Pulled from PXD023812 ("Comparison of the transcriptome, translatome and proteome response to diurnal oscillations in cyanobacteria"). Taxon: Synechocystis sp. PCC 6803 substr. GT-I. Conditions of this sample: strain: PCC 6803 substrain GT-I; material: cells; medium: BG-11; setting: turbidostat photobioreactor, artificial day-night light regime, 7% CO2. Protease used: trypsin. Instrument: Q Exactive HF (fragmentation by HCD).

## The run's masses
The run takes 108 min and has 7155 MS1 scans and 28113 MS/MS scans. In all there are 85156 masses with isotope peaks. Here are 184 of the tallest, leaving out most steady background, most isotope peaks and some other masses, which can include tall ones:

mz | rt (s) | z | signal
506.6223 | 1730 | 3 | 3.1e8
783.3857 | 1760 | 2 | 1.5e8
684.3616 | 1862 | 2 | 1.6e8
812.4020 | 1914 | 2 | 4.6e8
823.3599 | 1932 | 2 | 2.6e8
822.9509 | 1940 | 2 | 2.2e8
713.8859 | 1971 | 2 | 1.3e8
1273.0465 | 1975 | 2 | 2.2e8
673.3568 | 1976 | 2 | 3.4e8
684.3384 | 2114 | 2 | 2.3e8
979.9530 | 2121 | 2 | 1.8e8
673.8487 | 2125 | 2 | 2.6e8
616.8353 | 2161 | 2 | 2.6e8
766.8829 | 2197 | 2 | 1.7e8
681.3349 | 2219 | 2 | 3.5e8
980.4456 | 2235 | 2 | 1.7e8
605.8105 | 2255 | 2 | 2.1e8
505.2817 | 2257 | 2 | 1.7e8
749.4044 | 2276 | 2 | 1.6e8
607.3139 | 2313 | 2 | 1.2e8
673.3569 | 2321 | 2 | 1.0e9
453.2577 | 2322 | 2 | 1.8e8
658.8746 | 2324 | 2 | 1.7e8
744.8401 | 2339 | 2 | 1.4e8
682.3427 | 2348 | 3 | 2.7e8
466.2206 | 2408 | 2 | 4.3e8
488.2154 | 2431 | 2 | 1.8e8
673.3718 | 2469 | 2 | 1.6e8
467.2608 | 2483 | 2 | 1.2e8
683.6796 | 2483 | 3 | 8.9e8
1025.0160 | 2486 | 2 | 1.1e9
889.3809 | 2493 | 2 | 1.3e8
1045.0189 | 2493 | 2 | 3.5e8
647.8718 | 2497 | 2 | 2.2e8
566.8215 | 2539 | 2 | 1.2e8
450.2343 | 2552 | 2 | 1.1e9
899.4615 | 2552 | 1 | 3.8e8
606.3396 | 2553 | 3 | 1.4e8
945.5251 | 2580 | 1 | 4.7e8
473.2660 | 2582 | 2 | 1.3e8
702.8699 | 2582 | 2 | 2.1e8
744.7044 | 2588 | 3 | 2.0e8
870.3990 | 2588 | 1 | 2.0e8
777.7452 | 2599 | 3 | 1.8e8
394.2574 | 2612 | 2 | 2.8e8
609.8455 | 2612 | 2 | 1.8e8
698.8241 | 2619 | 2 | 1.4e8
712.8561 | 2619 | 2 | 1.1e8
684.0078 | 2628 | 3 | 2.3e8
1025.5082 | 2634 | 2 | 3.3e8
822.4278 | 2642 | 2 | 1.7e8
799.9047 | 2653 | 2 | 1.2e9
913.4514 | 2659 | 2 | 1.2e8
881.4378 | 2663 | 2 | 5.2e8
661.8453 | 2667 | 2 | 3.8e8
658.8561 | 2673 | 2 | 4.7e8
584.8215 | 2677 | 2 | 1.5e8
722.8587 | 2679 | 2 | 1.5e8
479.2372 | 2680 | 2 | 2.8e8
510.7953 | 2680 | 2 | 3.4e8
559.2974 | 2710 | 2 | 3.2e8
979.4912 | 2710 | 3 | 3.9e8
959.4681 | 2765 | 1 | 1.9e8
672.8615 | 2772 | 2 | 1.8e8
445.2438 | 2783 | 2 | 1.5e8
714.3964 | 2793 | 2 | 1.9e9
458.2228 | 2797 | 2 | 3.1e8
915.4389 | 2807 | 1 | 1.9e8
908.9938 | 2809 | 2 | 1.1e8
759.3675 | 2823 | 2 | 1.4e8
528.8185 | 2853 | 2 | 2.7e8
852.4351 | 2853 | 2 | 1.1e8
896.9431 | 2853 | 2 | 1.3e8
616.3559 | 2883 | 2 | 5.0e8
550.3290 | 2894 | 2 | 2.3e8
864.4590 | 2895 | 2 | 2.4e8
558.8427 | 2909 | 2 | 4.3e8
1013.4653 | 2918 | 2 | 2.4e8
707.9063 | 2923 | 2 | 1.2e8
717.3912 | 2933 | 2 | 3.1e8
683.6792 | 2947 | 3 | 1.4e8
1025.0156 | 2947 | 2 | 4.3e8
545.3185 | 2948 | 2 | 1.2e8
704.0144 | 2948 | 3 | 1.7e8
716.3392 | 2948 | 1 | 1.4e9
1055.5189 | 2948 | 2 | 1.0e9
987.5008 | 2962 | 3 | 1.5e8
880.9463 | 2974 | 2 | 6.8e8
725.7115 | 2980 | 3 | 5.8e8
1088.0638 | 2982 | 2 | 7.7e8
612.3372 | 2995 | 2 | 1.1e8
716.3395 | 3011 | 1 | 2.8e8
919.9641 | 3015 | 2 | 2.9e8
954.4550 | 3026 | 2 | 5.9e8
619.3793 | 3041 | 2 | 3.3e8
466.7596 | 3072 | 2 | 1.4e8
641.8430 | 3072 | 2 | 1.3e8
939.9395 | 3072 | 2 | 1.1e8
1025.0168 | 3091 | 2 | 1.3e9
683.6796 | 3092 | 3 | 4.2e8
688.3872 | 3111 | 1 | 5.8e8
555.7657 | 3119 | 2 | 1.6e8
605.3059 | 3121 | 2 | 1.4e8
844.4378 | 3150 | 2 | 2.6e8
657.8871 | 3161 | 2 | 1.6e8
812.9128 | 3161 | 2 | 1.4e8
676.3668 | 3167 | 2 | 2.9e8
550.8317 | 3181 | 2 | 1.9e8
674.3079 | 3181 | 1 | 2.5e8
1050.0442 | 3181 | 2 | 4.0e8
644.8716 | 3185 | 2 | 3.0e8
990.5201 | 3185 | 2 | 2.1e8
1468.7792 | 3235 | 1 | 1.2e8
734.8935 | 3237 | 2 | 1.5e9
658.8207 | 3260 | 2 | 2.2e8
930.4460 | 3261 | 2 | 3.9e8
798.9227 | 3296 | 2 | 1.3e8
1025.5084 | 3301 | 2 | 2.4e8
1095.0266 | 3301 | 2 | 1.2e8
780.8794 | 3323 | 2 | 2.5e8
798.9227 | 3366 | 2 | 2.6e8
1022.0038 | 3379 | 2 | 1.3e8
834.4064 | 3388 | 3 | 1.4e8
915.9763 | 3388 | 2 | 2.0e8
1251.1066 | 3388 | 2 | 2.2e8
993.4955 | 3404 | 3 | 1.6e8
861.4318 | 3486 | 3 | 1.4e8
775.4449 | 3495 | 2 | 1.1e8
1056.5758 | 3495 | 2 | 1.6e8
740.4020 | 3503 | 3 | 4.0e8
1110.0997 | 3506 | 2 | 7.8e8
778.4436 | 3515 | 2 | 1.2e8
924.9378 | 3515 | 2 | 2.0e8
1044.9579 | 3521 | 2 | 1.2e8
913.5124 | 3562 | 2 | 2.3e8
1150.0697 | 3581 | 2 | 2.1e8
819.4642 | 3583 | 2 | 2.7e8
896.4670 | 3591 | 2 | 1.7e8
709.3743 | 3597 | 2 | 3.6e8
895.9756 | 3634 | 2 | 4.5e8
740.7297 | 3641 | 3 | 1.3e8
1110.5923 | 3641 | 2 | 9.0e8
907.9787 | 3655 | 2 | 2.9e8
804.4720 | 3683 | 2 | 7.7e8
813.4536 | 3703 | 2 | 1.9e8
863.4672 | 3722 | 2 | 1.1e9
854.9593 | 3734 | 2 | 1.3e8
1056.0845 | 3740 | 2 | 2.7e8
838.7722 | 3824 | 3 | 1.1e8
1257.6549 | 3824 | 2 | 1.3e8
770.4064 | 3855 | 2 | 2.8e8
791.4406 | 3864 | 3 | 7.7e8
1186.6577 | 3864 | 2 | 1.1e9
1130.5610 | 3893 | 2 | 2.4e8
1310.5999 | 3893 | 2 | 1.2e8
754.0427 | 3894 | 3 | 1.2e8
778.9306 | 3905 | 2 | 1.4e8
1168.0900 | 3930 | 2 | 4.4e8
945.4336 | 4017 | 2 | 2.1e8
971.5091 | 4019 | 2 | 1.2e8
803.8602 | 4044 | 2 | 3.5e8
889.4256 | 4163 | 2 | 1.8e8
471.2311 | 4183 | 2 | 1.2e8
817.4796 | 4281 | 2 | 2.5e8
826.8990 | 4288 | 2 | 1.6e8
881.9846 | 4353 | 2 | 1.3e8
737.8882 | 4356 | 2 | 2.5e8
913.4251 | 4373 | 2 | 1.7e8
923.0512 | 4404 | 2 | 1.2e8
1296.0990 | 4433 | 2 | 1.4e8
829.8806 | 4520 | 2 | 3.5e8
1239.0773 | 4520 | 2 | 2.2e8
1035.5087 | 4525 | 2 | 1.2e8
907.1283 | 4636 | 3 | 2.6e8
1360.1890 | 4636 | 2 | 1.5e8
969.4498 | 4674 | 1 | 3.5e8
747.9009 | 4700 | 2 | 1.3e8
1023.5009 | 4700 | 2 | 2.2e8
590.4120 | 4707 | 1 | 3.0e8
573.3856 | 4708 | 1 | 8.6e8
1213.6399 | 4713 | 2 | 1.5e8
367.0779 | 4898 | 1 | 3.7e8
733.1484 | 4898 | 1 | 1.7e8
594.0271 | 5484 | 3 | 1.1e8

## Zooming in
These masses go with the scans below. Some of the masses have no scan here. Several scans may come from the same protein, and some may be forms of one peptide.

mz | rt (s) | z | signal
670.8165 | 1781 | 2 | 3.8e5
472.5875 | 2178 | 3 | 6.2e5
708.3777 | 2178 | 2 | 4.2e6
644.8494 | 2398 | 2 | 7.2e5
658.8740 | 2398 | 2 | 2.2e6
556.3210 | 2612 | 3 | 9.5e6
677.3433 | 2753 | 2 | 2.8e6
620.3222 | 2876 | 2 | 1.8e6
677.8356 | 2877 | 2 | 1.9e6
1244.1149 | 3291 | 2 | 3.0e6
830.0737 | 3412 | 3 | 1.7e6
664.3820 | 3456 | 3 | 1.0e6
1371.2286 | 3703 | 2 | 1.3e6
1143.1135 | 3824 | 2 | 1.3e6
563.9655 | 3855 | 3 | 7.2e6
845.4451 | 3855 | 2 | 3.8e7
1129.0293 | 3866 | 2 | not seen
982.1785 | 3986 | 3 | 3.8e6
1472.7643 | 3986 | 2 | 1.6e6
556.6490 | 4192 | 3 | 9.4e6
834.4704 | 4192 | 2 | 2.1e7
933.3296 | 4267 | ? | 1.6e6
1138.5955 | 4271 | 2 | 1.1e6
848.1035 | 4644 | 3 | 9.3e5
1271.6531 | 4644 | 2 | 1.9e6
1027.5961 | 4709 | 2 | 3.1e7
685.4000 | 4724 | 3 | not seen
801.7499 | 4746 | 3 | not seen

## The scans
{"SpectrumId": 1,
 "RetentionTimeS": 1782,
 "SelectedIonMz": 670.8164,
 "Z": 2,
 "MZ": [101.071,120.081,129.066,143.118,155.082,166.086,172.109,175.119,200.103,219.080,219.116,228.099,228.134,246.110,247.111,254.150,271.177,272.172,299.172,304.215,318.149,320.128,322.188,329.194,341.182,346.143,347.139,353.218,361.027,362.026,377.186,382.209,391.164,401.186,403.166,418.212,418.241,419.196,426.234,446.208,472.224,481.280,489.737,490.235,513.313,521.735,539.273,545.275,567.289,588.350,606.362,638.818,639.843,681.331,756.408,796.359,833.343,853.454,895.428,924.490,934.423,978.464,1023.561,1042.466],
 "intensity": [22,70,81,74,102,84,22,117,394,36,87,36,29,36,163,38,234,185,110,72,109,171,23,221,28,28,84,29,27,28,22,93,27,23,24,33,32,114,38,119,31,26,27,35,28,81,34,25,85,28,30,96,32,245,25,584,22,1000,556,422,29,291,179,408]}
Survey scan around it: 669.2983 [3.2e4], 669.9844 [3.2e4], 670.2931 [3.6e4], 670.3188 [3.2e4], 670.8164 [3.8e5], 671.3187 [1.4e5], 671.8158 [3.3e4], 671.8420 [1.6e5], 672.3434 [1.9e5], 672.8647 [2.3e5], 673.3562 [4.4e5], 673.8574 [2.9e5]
Peptide: AGAVM(+15.99)VDNSSAFR - almost certain
Explained peaks:
101.071 a2
120.081 Imm-F
129.066 b2
172.109 a3
175.119 y1
200.103 b3
228.099 int SSA-H2O
228.134 int GAV
246.110 int SSA
271.177 a4
299.172 b4
318.149 int AVM(+15.99)
322.188 y2
382.209 b5-CH4SO
418.212 a5
446.208 b5
481.280 b6-CH4SO
489.737 y9-CH4SO++
521.735 y9++
545.275 b6
567.289 y5
638.818 parent-CH4SO++
681.331 y6
796.359 y7
895.428 y8
978.464 y9-CH4SO
1042.466 y9

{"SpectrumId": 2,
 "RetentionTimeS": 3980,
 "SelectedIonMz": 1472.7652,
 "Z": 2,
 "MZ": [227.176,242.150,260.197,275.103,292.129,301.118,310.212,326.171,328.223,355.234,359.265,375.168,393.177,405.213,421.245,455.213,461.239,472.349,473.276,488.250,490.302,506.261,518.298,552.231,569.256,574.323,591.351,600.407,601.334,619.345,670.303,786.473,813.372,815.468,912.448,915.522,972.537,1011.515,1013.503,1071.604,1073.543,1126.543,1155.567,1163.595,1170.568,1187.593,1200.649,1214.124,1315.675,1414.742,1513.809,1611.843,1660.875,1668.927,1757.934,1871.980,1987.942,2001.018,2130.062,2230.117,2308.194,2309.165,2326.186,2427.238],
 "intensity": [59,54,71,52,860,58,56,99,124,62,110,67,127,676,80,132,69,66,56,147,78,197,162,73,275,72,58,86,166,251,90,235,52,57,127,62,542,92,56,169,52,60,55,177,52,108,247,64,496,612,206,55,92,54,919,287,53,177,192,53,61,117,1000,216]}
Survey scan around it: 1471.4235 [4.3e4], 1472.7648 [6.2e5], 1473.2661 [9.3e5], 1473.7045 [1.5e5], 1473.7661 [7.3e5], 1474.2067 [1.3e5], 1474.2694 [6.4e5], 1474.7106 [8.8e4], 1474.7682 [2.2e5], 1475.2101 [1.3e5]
Peptide: YQLLTPVEENPFVVDEVGEGEQIVLK - almost certain
Explained peaks:
227.176 int LL
242.150 int QL
260.197 y2
275.103 b2-NH3
292.129 b2
310.212 int LLT-H2O
326.171 int PVE
328.223 int LLT
355.234 int QLL
359.265 y3
405.213 b3
455.213 int PVEE
461.239 int FVVD
472.349 y4
490.302 a4
518.298 b4
569.256 int PVEEN
591.351 a5
600.407 y5
601.334 b5-H2O
619.345 b5
786.473 y7
815.468 b7
915.522 y8
972.537 y9
1071.604 y10
1073.543 b9
1163.595 y21++
1170.568 b10-NH3
1187.593 b10
1200.649 y11
1214.124 y22++
1315.675 y12
1414.742 y13
1513.809 y14
1611.843 b14-H2O
1660.875 y15
1757.934 y16
1871.980 y17
2001.018 y18
2130.062 y19
2309.165 y21-NH3
2326.186 y21
2427.238 y22

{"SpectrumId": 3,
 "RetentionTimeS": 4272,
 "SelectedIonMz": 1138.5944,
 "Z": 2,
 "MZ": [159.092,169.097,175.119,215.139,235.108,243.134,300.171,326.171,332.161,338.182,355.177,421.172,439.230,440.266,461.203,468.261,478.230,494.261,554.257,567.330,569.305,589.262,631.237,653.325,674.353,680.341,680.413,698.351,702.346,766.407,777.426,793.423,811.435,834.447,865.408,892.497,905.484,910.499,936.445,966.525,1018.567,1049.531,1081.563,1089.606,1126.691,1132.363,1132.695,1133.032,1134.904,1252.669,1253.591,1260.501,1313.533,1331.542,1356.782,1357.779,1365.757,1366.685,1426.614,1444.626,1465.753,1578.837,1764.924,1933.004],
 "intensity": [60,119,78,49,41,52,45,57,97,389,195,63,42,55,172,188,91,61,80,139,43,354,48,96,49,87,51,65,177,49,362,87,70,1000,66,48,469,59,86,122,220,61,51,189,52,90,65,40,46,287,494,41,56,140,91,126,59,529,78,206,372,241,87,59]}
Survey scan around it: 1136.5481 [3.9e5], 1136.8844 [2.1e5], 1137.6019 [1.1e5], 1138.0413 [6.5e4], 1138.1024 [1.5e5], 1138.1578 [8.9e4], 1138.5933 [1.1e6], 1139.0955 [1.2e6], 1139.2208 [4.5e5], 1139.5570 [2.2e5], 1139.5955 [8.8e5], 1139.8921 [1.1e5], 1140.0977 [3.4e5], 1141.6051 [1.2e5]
Peptide: ELTPAWLVLN(+0.98)GDSLIVTDYR - highly likely
Explained peaks:
159.092 Imm-W
175.119 y1
215.139 a2
243.134 b2
326.171 b3-H2O
338.182 y2
355.177 int PAW
468.261 int PAWL
494.261 b5-H2O
554.257 y4
567.330 int PAWLV
653.325 y5
680.341 b6-H2O
680.413 int PAWLVL
698.351 b6
766.407 y6
793.423 b7-H2O
811.435 b7
892.497 b8-H2O
910.499 b8
966.525 y8
1253.591 y11
1366.685 y12
1465.753 y13
1578.837 y14
1764.924 y15
1933.004 y17

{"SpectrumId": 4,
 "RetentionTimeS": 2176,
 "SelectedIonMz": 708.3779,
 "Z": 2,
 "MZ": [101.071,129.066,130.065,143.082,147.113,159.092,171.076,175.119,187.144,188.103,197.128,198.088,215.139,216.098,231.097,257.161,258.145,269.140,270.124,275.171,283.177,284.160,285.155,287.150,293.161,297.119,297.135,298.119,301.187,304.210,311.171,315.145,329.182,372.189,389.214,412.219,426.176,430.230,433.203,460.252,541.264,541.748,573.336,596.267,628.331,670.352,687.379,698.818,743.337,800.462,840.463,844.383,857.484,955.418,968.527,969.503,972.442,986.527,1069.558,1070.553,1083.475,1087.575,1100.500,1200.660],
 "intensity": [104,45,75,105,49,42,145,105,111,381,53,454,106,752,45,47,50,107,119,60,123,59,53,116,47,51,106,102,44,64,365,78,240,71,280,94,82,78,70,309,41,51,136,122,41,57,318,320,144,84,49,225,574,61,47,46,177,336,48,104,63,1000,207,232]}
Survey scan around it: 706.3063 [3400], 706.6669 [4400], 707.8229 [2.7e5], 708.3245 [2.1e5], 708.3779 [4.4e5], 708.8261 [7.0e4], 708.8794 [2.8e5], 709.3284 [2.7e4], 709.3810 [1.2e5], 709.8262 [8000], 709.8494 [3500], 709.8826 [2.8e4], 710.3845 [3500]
Peptide: NTITEGINLANQK - almost certain
Explained peaks:
101.071 Imm-Q
147.113 y1
187.144 int TI-CO
188.103 a2
197.128 int TI-H2O
198.088 b2-H2O
215.139 int TI
216.098 b2
231.097 int TE
257.161 y2-H2O
258.145 y2-NH3
275.171 y2
285.155 int GIN
301.187 a3
311.171 b3-H2O
329.182 b3
372.189 y3-NH3
389.214 y3
412.219 b4-H2O
430.230 b4
460.252 y4
541.264 b5-H2O
573.336 y5
670.352 y6-NH3
687.379 y6
800.462 y7
840.463 y8-NH3
857.484 y8
969.503 y9-NH3
986.527 y9
1069.558 y10-H2O
1070.553 y10-NH3
1087.575 y10
1200.660 y11

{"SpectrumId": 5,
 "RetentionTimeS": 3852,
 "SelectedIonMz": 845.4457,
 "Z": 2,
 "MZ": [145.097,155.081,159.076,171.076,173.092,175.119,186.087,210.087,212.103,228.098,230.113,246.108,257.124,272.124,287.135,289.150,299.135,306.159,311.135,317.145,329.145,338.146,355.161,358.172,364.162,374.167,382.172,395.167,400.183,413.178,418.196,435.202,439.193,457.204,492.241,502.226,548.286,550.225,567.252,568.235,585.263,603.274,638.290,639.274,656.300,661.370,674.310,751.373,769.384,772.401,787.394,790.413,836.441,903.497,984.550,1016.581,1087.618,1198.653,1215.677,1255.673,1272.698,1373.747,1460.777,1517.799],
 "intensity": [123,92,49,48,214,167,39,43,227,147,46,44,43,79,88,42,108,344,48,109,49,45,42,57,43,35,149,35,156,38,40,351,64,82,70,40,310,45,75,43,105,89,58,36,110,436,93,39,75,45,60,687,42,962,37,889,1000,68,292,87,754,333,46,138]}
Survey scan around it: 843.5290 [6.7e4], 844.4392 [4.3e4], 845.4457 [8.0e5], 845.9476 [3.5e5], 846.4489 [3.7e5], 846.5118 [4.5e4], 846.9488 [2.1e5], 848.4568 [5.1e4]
Peptide: ATGSTGQALLELLEMR - almost certain
Explained peaks:
145.097 a2
155.081 b2-H2O
159.076 int TG
173.092 b2
175.119 y1
186.087 int GQ
212.103 b3-H2O
228.098 int TGS-H2O
230.113 b3
246.108 int TGS
257.124 int GQA
287.135 int TGQ
289.150 a4
299.135 b4-H2O
306.159 y2
317.145 b4
358.172 int TGQA
374.167 int STGQ
400.183 b5-H2O
418.196 b5
435.202 y3
457.204 b6-H2O
548.286 y4
585.263 b7-H2O
603.274 b7
656.300 b8-H2O
661.370 y5
674.310 b8
769.384 b9-H2O
772.401 y6-H2O
787.394 b9
790.413 y6
836.441 parent-H2O++
903.497 y7
1016.581 y8
1087.618 y9
1198.653 y10-NH3
1215.677 y10
1272.698 y11
1373.747 y12
1460.777 y13
1517.799 y14

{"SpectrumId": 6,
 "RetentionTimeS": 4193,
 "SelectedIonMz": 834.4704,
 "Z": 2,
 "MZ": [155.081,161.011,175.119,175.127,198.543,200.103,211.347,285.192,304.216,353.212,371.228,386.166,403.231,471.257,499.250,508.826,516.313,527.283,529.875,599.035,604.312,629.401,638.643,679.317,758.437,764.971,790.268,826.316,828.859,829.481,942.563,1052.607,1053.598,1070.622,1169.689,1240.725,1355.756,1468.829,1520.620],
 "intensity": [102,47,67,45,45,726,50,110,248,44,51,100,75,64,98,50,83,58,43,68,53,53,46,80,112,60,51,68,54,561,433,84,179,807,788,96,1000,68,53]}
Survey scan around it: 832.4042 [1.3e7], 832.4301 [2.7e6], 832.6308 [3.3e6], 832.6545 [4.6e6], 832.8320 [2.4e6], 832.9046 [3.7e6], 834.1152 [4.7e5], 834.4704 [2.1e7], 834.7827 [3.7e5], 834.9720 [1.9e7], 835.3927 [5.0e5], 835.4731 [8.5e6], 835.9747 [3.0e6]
Peptide: GAALN(+0.98)AVQIAELLVER - almost certain
Explained peaks:
175.119 y1
200.103 b3
403.231 y3
471.257 a6
499.250 b6
516.313 y4
629.401 y5
758.437 y6
829.481 y7
942.563 y8
1052.607 y9-H2O
1053.598 y9-NH3
1070.622 y9
1169.689 y10
1240.725 y11
1355.756 y12
1468.829 y13

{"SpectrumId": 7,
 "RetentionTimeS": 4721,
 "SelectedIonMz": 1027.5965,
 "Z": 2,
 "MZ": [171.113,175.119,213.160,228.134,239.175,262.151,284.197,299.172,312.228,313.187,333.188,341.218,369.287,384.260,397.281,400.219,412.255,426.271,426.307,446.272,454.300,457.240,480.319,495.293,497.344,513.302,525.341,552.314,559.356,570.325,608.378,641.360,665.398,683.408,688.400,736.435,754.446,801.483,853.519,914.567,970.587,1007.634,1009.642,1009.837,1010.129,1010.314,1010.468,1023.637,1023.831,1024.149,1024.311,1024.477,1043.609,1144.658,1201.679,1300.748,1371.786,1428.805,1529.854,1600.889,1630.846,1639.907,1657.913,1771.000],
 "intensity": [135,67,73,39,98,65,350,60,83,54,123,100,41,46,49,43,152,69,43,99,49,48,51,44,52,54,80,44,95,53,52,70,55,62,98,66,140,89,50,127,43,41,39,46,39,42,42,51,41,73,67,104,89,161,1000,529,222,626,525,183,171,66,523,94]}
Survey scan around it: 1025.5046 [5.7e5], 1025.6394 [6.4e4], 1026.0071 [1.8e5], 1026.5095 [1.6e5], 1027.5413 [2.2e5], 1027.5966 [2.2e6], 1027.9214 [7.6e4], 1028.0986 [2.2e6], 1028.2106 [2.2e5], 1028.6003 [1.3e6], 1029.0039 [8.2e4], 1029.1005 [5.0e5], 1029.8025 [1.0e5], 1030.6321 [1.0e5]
Peptide: VAILGATGAVGTELLELLASR - almost certain
Explained peaks:
171.113 b2
175.119 y1
228.134 int GAV
262.151 y2
284.197 b3
333.188 y3
369.287 a4
397.281 b4
426.307 a5
446.272 y4
454.300 b5
497.344 a6
525.341 b6
559.356 y5
608.378 b7-H2O
665.398 b8-H2O
683.408 b8
688.400 y6
736.435 b9-H2O
754.446 b9
801.483 y7
853.519 b10
914.567 y8
1043.609 y9
1144.658 y10
1201.679 y11
1300.748 y12
1371.786 y13
1428.805 y14
1529.854 y15
1600.889 y16
1639.907 y17-H2O
1657.913 y17
1771.000 y18

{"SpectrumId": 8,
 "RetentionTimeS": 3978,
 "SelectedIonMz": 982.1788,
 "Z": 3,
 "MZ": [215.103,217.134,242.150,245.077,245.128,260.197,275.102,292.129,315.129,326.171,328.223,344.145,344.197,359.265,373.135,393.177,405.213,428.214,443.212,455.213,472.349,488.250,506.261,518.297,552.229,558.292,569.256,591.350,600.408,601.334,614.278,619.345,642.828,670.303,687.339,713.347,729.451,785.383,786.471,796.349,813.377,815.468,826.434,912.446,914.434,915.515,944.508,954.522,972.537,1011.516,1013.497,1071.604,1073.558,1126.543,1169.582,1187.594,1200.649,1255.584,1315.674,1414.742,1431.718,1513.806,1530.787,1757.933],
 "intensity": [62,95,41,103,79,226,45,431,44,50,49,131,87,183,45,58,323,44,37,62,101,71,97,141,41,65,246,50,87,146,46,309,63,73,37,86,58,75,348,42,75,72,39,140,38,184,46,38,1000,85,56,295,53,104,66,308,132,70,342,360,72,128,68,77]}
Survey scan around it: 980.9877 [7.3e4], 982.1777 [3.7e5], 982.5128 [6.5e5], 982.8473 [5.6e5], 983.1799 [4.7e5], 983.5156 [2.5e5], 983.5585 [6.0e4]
Same neutral mass as scan 2, in a different charge state and at about the same time. Shared peaks include scan 2's y8, y9, y10, y11, y12, y13, y14 and y16.
Peptide: YQLLTPVEENPFVVDEVGEGEQIVLK - almost certain
Explained peaks:
215.103 int VD
217.134 int PF-CO
242.150 int QL
245.077 int DE
245.128 int PF
260.197 y2
275.102 b2-NH3
292.129 b2
315.129 int GEQ
326.171 int PVE
328.223 int LLT
344.145 int VDE
344.197 int PFV
359.265 y3
373.135 int EEN
405.213 b3
428.214 int GEQI
443.212 int VVDE
455.213 int PVEE
472.349 y4
518.297 b4
558.292 int PFVVD
569.256 int PVEEN
591.350 a5
600.408 y5
601.334 b5-H2O
619.345 b5
687.339 int PFVVDE
729.451 y6
786.471 y7
815.468 b7
915.515 y8
944.508 b8
954.522 y9-H2O
972.537 y9
1071.604 y10
1073.558 b9
1169.582 b10-H2O
1187.594 b10
1200.649 y11
1315.674 y12
1414.742 y13
1431.718 b12
1513.806 y14
1530.787 b13
1757.933 y16

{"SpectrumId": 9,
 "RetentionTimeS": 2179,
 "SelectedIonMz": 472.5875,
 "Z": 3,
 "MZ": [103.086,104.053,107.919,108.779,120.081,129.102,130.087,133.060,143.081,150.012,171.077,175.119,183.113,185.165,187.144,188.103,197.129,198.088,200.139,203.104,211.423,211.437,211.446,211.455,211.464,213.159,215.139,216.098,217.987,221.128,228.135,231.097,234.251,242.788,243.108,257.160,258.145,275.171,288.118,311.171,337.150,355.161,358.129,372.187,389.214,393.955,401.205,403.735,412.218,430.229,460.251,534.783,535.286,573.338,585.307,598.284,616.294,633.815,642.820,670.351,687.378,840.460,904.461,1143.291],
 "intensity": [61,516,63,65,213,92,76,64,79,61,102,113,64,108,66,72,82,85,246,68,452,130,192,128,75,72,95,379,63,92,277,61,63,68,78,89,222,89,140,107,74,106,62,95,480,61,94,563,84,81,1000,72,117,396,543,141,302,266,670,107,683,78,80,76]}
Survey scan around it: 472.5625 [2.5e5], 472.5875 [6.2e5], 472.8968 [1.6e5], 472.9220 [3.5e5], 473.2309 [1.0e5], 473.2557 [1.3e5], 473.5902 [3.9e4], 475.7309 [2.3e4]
The same neutral mass as scan 4, in a different charge state and at about the same time. Shared peaks include that scan's b2, b4, y2, y3, y4, y5 and y6.
Peptide: NTITEGINLANQK - almost certain
Explained peaks:
129.102 y1-H2O
130.087 y1-NH3
187.144 int TI-CO
188.103 a2
197.129 int TI-H2O
198.088 b2-H2O
200.139 int IN-CO
203.104 int TE-CO
215.139 int TI
216.098 b2
228.135 int IN
231.097 int TE
243.108 int NQ
257.160 y2-H2O
258.145 y2-NH3
275.171 y2
288.118 int TEG
311.171 b3-H2O
372.187 y3-NH3
389.214 y3
401.205 int ITEG
412.218 b4-H2O
430.229 b4
460.251 y4
535.286 y10-H2O++
573.338 y5
598.284 b6-H2O
616.294 b6
670.351 y6-NH3
687.378 y6
840.460 y8-NH3

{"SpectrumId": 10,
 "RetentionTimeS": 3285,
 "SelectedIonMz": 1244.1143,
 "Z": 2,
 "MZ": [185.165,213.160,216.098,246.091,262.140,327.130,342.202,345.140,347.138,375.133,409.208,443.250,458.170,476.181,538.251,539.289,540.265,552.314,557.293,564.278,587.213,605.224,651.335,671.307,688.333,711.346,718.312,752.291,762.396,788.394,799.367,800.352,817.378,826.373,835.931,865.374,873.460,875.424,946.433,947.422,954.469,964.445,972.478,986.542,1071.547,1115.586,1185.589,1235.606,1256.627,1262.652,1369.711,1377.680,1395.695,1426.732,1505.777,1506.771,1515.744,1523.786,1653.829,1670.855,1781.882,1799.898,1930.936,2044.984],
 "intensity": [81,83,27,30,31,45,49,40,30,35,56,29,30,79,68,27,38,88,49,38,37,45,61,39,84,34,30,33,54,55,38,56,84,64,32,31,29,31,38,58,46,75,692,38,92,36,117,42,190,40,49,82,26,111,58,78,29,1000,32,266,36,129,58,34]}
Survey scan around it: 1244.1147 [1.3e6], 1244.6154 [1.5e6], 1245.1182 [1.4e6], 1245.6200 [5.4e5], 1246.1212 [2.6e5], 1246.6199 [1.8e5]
Peptide: LVETNMEFPGLANVPSHLEFDK - almost certain
Explained peaks:
185.165 a2
213.160 b2
216.098 int TN
246.091 int NM
262.140 y2
327.130 int ETN-H2O
342.202 b3
345.140 int ETN
347.138 int TNM
375.133 int NME
409.208 y3
443.250 b4
476.181 int ETNM
538.251 y4
540.265 b5-NH3
552.314 int PGLANV
557.293 b5
564.278 int PSHLE
651.335 y5
671.307 b6-NH3
688.333 b6
711.346 int PSHLEF
762.396 y14++
788.394 y6
799.367 b7-H2O
800.352 b7-NH3
817.378 b7
835.931 y15++
875.424 y7
946.433 b8-H2O
947.422 b8-NH3
954.469 y8-H2O
964.445 b8
972.478 y8
1071.547 y9
1185.589 y10
1235.606 parent-NH3++
1256.627 y11
1369.711 y12
1426.732 y13
1505.777 y14-H2O
1506.771 y14-NH3
1515.744 b14
1523.786 y14
1653.829 y15-NH3
1670.855 y15
1781.882 y16-H2O
1799.898 y16
1930.936 y17
2044.984 y18

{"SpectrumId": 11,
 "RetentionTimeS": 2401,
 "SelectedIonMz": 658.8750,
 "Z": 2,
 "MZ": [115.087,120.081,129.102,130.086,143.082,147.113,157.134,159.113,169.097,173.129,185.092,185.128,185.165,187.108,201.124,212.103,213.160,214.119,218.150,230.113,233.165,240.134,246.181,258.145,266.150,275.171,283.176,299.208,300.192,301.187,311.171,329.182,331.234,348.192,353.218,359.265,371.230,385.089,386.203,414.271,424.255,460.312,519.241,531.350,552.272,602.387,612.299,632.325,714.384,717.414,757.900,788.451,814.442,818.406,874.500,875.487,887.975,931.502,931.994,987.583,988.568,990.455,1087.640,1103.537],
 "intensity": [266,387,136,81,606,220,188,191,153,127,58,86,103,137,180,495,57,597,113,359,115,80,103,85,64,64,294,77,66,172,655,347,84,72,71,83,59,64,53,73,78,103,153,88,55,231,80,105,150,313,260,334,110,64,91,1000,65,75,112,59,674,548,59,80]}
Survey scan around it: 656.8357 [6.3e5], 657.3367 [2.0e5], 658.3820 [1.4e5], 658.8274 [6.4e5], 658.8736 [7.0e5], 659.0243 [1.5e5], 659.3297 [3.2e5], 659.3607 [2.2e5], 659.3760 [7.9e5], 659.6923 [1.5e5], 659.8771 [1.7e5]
Peptide: none found

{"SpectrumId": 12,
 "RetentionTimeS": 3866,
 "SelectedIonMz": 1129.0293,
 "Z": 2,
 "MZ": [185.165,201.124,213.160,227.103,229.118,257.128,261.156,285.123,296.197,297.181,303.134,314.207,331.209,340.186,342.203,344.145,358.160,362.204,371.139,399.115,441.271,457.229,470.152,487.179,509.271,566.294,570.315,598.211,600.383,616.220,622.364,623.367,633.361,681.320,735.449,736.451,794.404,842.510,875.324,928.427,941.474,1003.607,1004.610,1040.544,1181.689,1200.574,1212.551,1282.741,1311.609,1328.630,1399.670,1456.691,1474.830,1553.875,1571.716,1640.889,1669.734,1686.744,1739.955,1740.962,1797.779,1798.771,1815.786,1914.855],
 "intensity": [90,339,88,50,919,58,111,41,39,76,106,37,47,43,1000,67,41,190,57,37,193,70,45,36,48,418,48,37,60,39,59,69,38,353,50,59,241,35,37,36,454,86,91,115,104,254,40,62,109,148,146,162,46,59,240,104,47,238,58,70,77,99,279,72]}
Peptide: DLLVEDN(+0.98)GAQC(+57.02)VFLDGFTNK as its M+1 isotope - highly likely
Explained peaks:
185.165 int LV-CO
201.124 a2
213.160 int LV
229.118 b2
261.156 y2
314.207 a3
342.203 b3
344.145 int VED
362.204 y3
441.271 b4
457.229 int LVED
509.271 y4
566.294 y5
570.315 b5
681.320 y6
794.404 y7
928.427 b9
941.474 y8
1040.544 y9
1200.574 y10
1311.609 y11-NH3
1328.630 y11
1399.670 y12
1456.691 y13
1571.716 y14
1686.744 y15
1797.779 y16-H2O
1798.771 y16-NH3
1815.786 y16
1914.855 y17

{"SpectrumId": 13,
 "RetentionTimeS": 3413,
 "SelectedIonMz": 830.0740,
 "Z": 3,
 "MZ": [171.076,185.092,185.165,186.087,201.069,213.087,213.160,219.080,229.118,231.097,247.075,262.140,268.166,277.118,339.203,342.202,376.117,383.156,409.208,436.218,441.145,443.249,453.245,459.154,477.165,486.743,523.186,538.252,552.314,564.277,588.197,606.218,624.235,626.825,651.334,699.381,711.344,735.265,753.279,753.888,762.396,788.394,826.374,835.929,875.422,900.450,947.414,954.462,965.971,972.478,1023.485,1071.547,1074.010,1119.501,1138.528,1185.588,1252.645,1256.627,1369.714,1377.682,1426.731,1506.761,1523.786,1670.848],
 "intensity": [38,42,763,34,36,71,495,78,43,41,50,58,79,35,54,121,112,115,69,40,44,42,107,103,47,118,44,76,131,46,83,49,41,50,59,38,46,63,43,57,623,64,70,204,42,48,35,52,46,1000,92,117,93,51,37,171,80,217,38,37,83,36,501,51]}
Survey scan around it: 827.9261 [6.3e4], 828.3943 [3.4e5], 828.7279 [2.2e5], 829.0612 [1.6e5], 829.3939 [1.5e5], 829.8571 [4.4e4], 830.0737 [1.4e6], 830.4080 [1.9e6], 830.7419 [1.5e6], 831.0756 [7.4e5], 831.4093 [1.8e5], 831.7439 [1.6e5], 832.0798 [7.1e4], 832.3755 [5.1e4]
Relative to scan 10, this peptide measures about 0.99 Da heavier. Recurring here: that scan's y10, y11, y12, y13, y14, y14++, y15 and y15++.
Peptide: LVETN(+0.98)MEFPGLANVPSHLEFDK - almost certain
Explained peaks:
185.092 int PS
185.165 a2
186.087 int AN
213.087 int ET-H2O
213.160 b2
219.080 int N(+0.98)M-CO
229.118 int VE
231.097 int ET
247.075 int N(+0.98)M
262.140 y2
268.166 int PGL
277.118 int EF
339.203 int PGLA
342.202 b3
376.117 int N(+0.98)ME
409.208 y3
443.249 b4
453.245 int PGLAN
477.165 int ETN(+0.98)M
486.743 y8++
523.186 int N(+0.98)MEF
538.252 y4
552.314 int PGLANV
564.277 int PSHLE
651.334 y5
711.344 int PSHLEF
753.888 y14-NH3++
762.396 y14++
788.394 y6
835.929 y15++
875.422 y7
900.450 y16++
947.414 b8-H2O
954.462 y8-H2O
965.971 y17++
972.478 y8
1023.485 y18++
1071.547 y9
1074.010 y19++
1119.501 b10
1138.528 y20++
1185.588 y10
1256.627 y11
1369.714 y12
1426.731 y13
1506.761 y14-NH3
1523.786 y14
1670.848 y15

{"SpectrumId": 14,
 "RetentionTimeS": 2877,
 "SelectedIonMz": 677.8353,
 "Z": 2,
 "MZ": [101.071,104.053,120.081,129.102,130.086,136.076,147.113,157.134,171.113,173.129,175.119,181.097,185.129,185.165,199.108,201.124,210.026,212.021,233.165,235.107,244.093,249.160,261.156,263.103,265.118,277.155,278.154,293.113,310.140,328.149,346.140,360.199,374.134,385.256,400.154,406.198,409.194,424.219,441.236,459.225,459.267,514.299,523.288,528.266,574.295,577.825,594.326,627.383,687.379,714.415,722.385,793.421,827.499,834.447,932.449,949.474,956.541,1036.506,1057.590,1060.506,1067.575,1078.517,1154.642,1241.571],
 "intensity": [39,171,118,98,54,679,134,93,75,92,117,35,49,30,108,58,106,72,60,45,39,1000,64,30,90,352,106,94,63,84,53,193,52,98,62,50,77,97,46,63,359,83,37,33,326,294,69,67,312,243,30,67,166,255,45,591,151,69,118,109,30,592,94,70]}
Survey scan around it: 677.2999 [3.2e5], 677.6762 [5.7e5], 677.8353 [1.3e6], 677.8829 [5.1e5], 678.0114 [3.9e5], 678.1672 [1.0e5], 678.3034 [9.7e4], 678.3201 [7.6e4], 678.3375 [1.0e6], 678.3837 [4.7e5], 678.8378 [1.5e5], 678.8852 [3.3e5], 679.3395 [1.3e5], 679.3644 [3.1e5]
Peptide: LYEN(+0.98)FIDVGQR - almost certain
Explained peaks:
101.071 Imm-Q
120.081 Imm-F
136.076 Imm-Y
175.119 y1
235.107 int N(+0.98)F-CO
249.160 a2
263.103 int N(+0.98)F
265.118 int YE-CO
277.155 b2
293.113 int YE
360.199 y3
406.198 b3
459.267 y4
574.295 y5
687.379 y6
834.447 y7
932.449 y8-NH3
949.474 y8
1060.506 y9-H2O
1078.517 y9
1241.571 y10

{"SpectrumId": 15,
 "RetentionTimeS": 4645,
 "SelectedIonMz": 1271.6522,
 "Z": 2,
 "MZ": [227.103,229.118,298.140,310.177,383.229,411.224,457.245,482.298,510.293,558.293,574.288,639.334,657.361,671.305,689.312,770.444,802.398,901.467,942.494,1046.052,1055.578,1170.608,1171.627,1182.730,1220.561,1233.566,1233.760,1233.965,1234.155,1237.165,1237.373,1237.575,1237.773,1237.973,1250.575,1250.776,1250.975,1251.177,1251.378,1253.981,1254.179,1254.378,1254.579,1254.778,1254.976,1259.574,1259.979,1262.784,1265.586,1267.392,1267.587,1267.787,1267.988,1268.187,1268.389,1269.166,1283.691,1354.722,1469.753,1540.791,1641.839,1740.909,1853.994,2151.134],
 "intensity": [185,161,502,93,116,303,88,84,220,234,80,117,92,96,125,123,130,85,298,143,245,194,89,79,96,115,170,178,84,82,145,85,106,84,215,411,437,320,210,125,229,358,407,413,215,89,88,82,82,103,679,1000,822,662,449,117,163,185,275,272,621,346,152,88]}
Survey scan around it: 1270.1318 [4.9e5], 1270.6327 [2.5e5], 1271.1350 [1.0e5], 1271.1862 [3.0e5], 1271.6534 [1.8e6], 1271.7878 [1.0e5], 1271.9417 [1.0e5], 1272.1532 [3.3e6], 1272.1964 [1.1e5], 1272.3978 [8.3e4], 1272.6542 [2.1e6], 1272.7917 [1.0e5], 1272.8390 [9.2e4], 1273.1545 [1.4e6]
Peptide: EVYPEALVTADALDIGDLVTFYK - almost certain
Explained peaks:
229.118 b2
298.140 int PEA
310.177 y2
411.224 int PEAL
457.245 y3
510.293 int PEALV
558.293 y4
657.361 y5
671.305 b6-H2O
689.312 b6
770.444 y6
802.398 b7
901.467 b8
942.494 y8
1055.578 y9
1170.608 y10
1283.691 y11
1354.722 y12
1469.753 y13
1540.791 y14
1641.839 y15
1740.909 y16
1853.994 y17
2151.134 y20

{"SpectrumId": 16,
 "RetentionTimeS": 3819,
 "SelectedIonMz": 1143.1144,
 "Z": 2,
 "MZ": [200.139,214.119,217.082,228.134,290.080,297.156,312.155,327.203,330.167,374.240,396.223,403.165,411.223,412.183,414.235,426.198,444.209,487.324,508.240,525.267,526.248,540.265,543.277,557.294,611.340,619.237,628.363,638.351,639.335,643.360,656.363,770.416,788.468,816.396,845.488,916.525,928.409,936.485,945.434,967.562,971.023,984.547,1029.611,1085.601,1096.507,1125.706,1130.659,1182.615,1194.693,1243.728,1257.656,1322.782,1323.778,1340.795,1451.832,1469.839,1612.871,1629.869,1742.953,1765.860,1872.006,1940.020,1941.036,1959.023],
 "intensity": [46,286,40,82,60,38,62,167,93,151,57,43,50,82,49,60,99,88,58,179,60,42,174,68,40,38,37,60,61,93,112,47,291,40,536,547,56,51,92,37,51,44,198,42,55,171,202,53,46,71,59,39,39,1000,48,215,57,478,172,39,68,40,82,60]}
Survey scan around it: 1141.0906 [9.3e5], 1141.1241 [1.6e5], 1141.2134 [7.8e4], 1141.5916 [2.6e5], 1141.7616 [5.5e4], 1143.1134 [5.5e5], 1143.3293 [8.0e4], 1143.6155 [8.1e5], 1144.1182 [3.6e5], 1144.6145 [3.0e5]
Peptide: VNLSEIC(+57.02)EPLTIAGPGFINIK - almost certain
Explained peaks:
200.139 int NL-CO
214.119 b2
217.082 int SE
228.134 int NL
290.080 int C(+57.02)E
312.155 int LSE-H2O
327.203 b3
330.167 int LSE
374.240 y3
396.223 b4-H2O
403.165 int EIC(+57.02)
414.235 b4
444.209 int NLSE
487.324 y4
525.267 b5-H2O
526.248 b5-NH3
543.277 b5
628.363 a6
638.351 b6-H2O
639.335 b6-NH3
656.363 b6
788.468 y7
816.396 b7
845.488 y8
916.525 y9
928.409 b8-NH3
945.434 b8
1029.611 y10
1130.659 y11
1322.782 y13-H2O
1323.778 y13-NH3
1340.795 y13
1451.832 y14-H2O
1469.839 y14
1629.869 y15
1742.953 y16
1872.006 y17
1959.023 y18

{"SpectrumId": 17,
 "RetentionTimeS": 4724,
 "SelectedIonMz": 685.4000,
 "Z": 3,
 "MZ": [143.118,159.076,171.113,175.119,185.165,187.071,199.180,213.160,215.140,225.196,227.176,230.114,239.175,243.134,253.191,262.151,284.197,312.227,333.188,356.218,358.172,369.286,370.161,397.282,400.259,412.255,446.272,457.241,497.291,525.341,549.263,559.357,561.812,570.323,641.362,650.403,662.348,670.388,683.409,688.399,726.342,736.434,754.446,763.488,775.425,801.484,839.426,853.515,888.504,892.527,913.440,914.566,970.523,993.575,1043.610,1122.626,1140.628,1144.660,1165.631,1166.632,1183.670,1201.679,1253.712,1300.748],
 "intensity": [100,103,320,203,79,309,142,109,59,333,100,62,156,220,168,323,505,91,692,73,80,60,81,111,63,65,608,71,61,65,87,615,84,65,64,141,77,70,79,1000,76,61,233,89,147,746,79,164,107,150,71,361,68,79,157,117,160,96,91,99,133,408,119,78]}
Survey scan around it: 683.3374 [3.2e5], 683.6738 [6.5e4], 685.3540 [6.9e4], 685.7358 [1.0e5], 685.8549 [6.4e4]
Same neutral mass as scan 7, at another charge and at about the same time. Shared peaks include that scan's y5, y6, y7, y8, y9, y10, y11 and y12.
Peptide: VAILGATGAVGTELLELLASR - almost certain
Explained peaks:
143.118 a2
159.076 int TG
171.113 b2
175.119 y1
199.180 int IL-CO
215.140 int EL-CO
227.176 int IL
230.114 int GAT
243.134 int EL
262.151 y2
284.197 b3
333.188 y3
356.218 int ELL
369.286 a4
397.282 b4
446.272 y4
525.341 b6
559.357 y5
670.388 y6-H2O
683.409 b8
688.399 y6
736.434 b9-H2O
754.446 b9
801.484 y7
853.515 b10
892.527 b11-H2O
914.566 y8
993.575 b12-H2O
1043.610 y9
1122.626 b13-H2O
1140.628 b13
1144.660 y10
1183.670 y11-H2O
1201.679 y11
1253.712 b14
1300.748 y12

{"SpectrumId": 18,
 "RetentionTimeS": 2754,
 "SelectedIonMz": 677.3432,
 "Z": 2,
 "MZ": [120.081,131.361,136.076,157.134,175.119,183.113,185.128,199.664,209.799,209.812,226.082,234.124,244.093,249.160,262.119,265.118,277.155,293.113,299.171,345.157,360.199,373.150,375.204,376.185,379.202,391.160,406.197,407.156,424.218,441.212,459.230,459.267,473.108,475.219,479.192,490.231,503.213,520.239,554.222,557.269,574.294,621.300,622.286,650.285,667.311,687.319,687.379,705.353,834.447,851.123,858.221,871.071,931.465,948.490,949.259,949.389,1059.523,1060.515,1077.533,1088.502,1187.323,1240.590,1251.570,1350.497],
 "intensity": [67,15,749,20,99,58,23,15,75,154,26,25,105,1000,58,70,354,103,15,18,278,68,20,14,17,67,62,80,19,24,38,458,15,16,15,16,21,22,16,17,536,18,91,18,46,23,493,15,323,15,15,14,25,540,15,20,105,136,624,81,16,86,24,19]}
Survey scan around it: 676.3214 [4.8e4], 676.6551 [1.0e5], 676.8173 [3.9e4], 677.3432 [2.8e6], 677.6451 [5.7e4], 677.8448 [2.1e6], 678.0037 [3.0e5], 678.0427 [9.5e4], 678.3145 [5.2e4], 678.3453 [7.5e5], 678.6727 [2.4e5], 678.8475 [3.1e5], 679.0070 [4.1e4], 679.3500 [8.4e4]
Compared with scan 14, the neutral mass is about 0.98 Da lighter. Recurring here: that scan's b2, b3, y1, y3, y4, y5, y6 and y7. Shifted by that mass: that scan's y8 to 948.490, y9 to 1077.533, y10 to 1240.590.
Peptide: LYENFIDVGQR - almost certain
Explained peaks:
120.081 Imm-F
136.076 Imm-Y
175.119 y1
226.082 int EN-H2O
234.124 int NF-CO
244.093 int EN
249.160 a2
262.119 int NF
265.118 int YE-CO
277.155 b2
293.113 int YE
360.199 y3
373.150 int ENF-H2O
375.204 int NFI
376.185 int FID
391.160 int ENF
406.197 b3
407.156 int YEN
459.267 y4
490.231 int NFID
503.213 b4-NH3
520.239 b4
554.222 int YENF
557.269 y5-NH3
574.294 y5
650.285 b5-NH3
667.311 b5
687.379 y6
834.447 y7
931.465 y8-NH3
948.490 y8
1059.523 y9-H2O
1060.515 y9-NH3
1077.533 y9
1240.590 y10

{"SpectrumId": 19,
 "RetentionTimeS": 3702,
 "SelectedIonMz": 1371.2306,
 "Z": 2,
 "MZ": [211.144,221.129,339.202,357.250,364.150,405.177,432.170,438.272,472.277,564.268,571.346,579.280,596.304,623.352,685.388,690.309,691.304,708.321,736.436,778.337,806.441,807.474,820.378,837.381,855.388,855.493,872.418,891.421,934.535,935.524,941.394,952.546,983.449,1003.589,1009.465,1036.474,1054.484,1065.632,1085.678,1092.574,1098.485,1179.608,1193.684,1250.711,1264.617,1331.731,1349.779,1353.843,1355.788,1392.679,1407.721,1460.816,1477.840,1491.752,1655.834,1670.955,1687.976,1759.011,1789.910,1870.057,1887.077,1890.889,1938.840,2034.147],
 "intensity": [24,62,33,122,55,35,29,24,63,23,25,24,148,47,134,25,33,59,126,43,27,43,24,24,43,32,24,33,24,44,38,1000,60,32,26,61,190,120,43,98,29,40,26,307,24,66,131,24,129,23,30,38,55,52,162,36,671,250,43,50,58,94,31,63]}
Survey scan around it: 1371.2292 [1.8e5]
Peptide: LYSSQEFQAPLQVGQIPGINVDPIK - almost certain
Explained peaks:
211.144 int PL
339.202 int PLQ
357.250 y3
405.177 int QEF
432.170 int SSQE
438.272 int PLQV
472.277 y4
571.346 y5
579.280 b5
596.304 int PGINVD
623.352 int PLQVGQ
685.388 y6
690.309 b6-H2O
708.321 b6
837.381 b7-H2O
855.388 b7
855.493 y8
934.535 y9-H2O
935.524 y9-NH3
952.546 y9
983.449 b8
1036.474 b9-H2O
1054.484 b9
1065.632 y10
1193.684 y11
1250.711 y12
1264.617 b11
1349.779 y13
1392.679 b12
1460.816 y14-NH3
1477.840 y14
1491.752 b13
1670.955 y16-NH3
1687.976 y16
1759.011 y17
1789.910 b16
1870.057 y18-NH3
1887.077 y18
2034.147 y19

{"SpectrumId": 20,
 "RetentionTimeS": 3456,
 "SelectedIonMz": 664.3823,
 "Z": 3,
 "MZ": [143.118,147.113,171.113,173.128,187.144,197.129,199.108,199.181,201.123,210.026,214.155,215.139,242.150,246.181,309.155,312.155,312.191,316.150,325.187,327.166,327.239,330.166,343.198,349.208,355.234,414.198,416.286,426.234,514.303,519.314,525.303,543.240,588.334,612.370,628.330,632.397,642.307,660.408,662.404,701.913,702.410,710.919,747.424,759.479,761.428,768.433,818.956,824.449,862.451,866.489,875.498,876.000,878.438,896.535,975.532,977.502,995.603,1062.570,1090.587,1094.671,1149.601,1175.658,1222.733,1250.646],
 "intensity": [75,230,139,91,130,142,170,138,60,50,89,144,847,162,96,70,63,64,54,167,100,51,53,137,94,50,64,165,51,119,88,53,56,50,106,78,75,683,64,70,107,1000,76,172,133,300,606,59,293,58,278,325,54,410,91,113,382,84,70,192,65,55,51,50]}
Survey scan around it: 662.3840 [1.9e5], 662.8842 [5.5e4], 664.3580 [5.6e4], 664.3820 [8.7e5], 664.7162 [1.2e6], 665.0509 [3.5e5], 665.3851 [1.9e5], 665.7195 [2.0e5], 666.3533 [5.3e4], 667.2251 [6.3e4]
Peptide: AGILTDPTQVVHVPFGLVK - almost certain
Explained peaks:
143.118 int GI-CO
147.113 y1
171.113 int GI
187.144 int LT-CO
197.129 int VP
199.108 int PT
214.155 a3
215.139 int LT
242.150 b3
246.181 y2
309.155 int PTQ-H2O
312.155 int LTD-H2O
327.166 int PTQ
327.239 a4
330.166 int LTD
355.234 b4
416.286 y4
426.234 int PTQV
514.303 int PFGLV
525.303 int PTQVV
660.408 y6
701.913 y13-H2O++
702.410 y13-NH3++
710.919 y13++
759.479 y7
768.433 y14++
818.956 y15++
866.489 y16-H2O++
875.498 y16++
876.000 y16++ isotope
896.535 y8
995.603 y9
1094.671 y10
1222.733 y11

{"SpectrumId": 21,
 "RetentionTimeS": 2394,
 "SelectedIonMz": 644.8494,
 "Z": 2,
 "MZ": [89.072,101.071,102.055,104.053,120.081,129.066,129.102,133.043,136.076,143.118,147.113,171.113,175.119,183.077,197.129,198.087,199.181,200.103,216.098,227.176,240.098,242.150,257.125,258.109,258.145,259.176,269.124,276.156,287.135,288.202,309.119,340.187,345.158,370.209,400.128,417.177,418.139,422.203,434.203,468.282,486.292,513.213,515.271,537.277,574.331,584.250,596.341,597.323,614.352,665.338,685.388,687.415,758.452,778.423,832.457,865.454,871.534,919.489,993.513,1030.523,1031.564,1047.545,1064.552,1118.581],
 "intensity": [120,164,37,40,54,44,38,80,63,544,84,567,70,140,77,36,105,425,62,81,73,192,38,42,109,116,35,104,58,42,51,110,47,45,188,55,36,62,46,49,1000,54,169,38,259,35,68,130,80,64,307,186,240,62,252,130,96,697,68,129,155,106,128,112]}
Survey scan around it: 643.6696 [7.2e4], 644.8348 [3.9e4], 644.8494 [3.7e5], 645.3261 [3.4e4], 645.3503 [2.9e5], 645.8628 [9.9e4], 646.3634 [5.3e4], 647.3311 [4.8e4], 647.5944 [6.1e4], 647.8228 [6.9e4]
Peptide: GLAQSFAQPLEK - almost certain
Explained peaks:
101.071 Imm-Q
102.055 Imm-E
120.081 Imm-F
129.102 y1-H2O
143.118 a2
147.113 y1
171.113 b2
198.087 int QS-H2O
200.103 int AQ
216.098 int QS
242.150 b3
258.145 y2-H2O
269.124 int AQS-H2O
276.156 y2
287.135 int AQS
340.187 int PLE
370.209 b4
434.203 int AQSF
468.282 y4-H2O
486.292 y4
515.271 y9-H2O++
596.341 y5-H2O
597.323 y5-NH3
614.352 y5
685.388 y6
832.457 y7
919.489 y8
1030.523 y9-NH3
1047.545 y9
1118.581 y10

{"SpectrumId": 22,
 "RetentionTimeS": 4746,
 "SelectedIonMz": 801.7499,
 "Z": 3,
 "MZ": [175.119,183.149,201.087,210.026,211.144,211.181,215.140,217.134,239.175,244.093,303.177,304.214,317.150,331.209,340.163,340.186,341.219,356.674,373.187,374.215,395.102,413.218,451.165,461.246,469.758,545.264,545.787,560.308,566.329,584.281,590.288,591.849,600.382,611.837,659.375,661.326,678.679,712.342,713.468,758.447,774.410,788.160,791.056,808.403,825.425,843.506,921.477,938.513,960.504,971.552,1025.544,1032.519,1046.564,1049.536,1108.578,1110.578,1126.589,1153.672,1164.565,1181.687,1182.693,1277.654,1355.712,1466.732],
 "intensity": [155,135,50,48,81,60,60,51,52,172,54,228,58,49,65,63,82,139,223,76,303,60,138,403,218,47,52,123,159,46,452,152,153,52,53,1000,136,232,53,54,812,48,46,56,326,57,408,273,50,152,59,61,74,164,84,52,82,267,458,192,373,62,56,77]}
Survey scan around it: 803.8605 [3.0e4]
Peptide: PFQPNQLLSTIDQFLAESAQR - almost certain
Explained peaks:
175.119 y1
201.087 int AE
215.140 int TI
217.134 a2
244.093 int DQ
303.177 y2
340.163 int QPN
373.187 b3
374.215 y3
461.246 y4
566.329 int PNQLL
584.281 b5
590.288 y5
661.326 y6
712.342 b6
774.410 y7
808.403 b7-NH3
825.425 b7
921.477 y8
938.513 b8
1025.544 b9
1032.519 y9-NH3
1049.536 y9
1108.578 b10-H2O
1126.589 b10
1164.565 y10
1277.654 y11

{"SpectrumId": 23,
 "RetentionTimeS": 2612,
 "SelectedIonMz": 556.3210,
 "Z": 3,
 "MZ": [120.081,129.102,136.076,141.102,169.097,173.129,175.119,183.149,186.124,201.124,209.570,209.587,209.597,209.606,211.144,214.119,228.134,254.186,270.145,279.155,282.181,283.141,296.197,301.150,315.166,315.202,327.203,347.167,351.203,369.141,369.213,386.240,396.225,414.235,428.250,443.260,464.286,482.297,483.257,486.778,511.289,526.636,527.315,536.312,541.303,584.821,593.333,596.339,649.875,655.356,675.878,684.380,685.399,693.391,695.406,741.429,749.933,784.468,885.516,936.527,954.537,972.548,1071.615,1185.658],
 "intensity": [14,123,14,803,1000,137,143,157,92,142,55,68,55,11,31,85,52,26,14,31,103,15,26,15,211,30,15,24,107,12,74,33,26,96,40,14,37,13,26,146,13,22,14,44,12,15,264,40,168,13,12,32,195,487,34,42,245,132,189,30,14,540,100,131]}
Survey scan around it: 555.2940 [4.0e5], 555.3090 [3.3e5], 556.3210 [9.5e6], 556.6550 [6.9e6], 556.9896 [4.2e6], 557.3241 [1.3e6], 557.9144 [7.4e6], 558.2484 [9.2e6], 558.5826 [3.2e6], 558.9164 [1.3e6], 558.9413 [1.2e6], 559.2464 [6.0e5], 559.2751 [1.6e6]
Peptide: (+26.02)-AAISINVSTVKPLGDR - highly likely
Explained peaks:
141.102 a2
169.097 b2
173.129 int IS-CO
175.119 y1
183.149 int PL-CO
186.124 int NV-CO
201.124 int IS
211.144 int PL
214.119 int NV
228.134 int IN
254.186 a3
279.155 y5++
282.181 b3
283.141 int NVS-H2O
301.150 int NVS
315.166 int SIN
327.203 int INV
347.167 y3
351.203 b4-H2O
369.213 b4
414.235 int SINV
428.250 int ISIN
443.260 y8++
464.286 b5-H2O
482.297 b5
486.778 y9++
536.312 y10++
584.821 y11-NH3++
593.333 y11++
596.339 b6
649.875 y12++
684.380 y13-H2O++
685.399 y6
693.391 y13++
695.406 b7
749.933 y14++
784.468 y7
885.516 y8
954.537 y9-H2O
972.548 y9
1071.615 y10
1185.658 y11

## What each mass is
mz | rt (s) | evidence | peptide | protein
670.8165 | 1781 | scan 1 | AGAVM(+15.99)VDNSSAFR | asd
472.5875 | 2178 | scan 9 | NTITEGINLANQK | Sll1033 protein (P72756)
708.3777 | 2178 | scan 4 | NTITEGINLANQK | Sll1033 protein (P72756)
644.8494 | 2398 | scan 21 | GLAQSFAQPLEK | histidine kinase (P73172)
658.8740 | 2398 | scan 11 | unassigned | -
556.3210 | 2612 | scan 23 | (+26.02)-AAISINVSTVKPLGDR | groES
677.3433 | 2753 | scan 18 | LYENFIDVGQR | Sll1033 protein (P72756)
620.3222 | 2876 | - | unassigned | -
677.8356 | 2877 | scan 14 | LYEN(+0.98)FIDVGQR | Sll1033 protein (P72756)
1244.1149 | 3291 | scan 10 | LVETNMEFPGLANVPSHLEFDK | rpsD
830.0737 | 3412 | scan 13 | LVETN(+0.98)MEFPGLANVPSHLEFDK | rpsD
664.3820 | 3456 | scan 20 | AGILTDPTQVVHVPFGLVK | argS
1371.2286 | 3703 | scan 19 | LYSSQEFQAPLQVGQIPGINVDPIK | Slr1407 protein (P73593)
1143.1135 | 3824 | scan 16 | VNLSEIC(+57.02)EPLTIAGPGFINIK | argS
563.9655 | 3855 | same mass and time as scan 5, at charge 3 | ATGSTGQALLELLEMR | rpsD
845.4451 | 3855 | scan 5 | ATGSTGQALLELLEMR | rpsD
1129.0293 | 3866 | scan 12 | DLLVEDN(+0.98)GAQC(+57.02)VFLDGFTNK as its M+1 isotope | argS
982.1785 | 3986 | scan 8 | YQLLTPVEENPFVVDEVGEGEQIVLK | Sll1033 protein (P72756)
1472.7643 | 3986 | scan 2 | YQLLTPVEENPFVVDEVGEGEQIVLK | Sll1033 protein (P72756)
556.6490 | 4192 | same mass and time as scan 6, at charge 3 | GAALN(+0.98)AVQIAELLVER | asd
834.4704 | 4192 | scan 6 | GAALN(+0.98)AVQIAELLVER | asd
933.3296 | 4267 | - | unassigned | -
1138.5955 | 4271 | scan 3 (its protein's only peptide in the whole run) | ELTPAWLVLN(+0.98)GDSLIVTDYR | Slr0007 protein (Q55668) (rests on one peptide)
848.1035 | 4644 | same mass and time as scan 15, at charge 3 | EVYPEALVTADALDIGDLVTFYK | argS
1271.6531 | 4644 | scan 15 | EVYPEALVTADALDIGDLVTFYK | argS
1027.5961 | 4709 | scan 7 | VAILGATGAVGTELLELLASR | asd
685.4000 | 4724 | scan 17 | VAILGATGAVGTELLELLASR | asd
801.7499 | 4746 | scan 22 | PFQPNQLLSTIDQFLAESAQR | histidine kinase (P73172)

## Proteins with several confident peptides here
- Scans 1, 6, 7 and 17: 3 peptides of Aspartate-semialdehyde dehydrogenase (asd, Q55512). These scans cover residues 7-27, 89-101 and 320-335 of its 338 residues.
- Scans 2, 4, 8, 9, 14 and 18: 3 peptides of Sll1033 protein (sll1033, P72756). These scans cover residues 82-118 and 479-491 of its 668 residues.
- Scans 5, 10 and 13: 2 peptides of Small ribosomal subunit protein uS4 (rpsD, P48939). These scans cover residues 76-91 and 148-169 of its 202 residues.
- Scans 12, 15, 16 and 20: 4 peptides of Arginine--tRNA ligase (argS, Q55486). These scans cover residues 69-89, 179-201, 280-299 and 359-377 of its 584 residues.
- Scans 21 and 22: 2 peptides of histidine kinase (sll1296, P73172). These scans cover residues 466-477 and 904-924 of its 924 residues.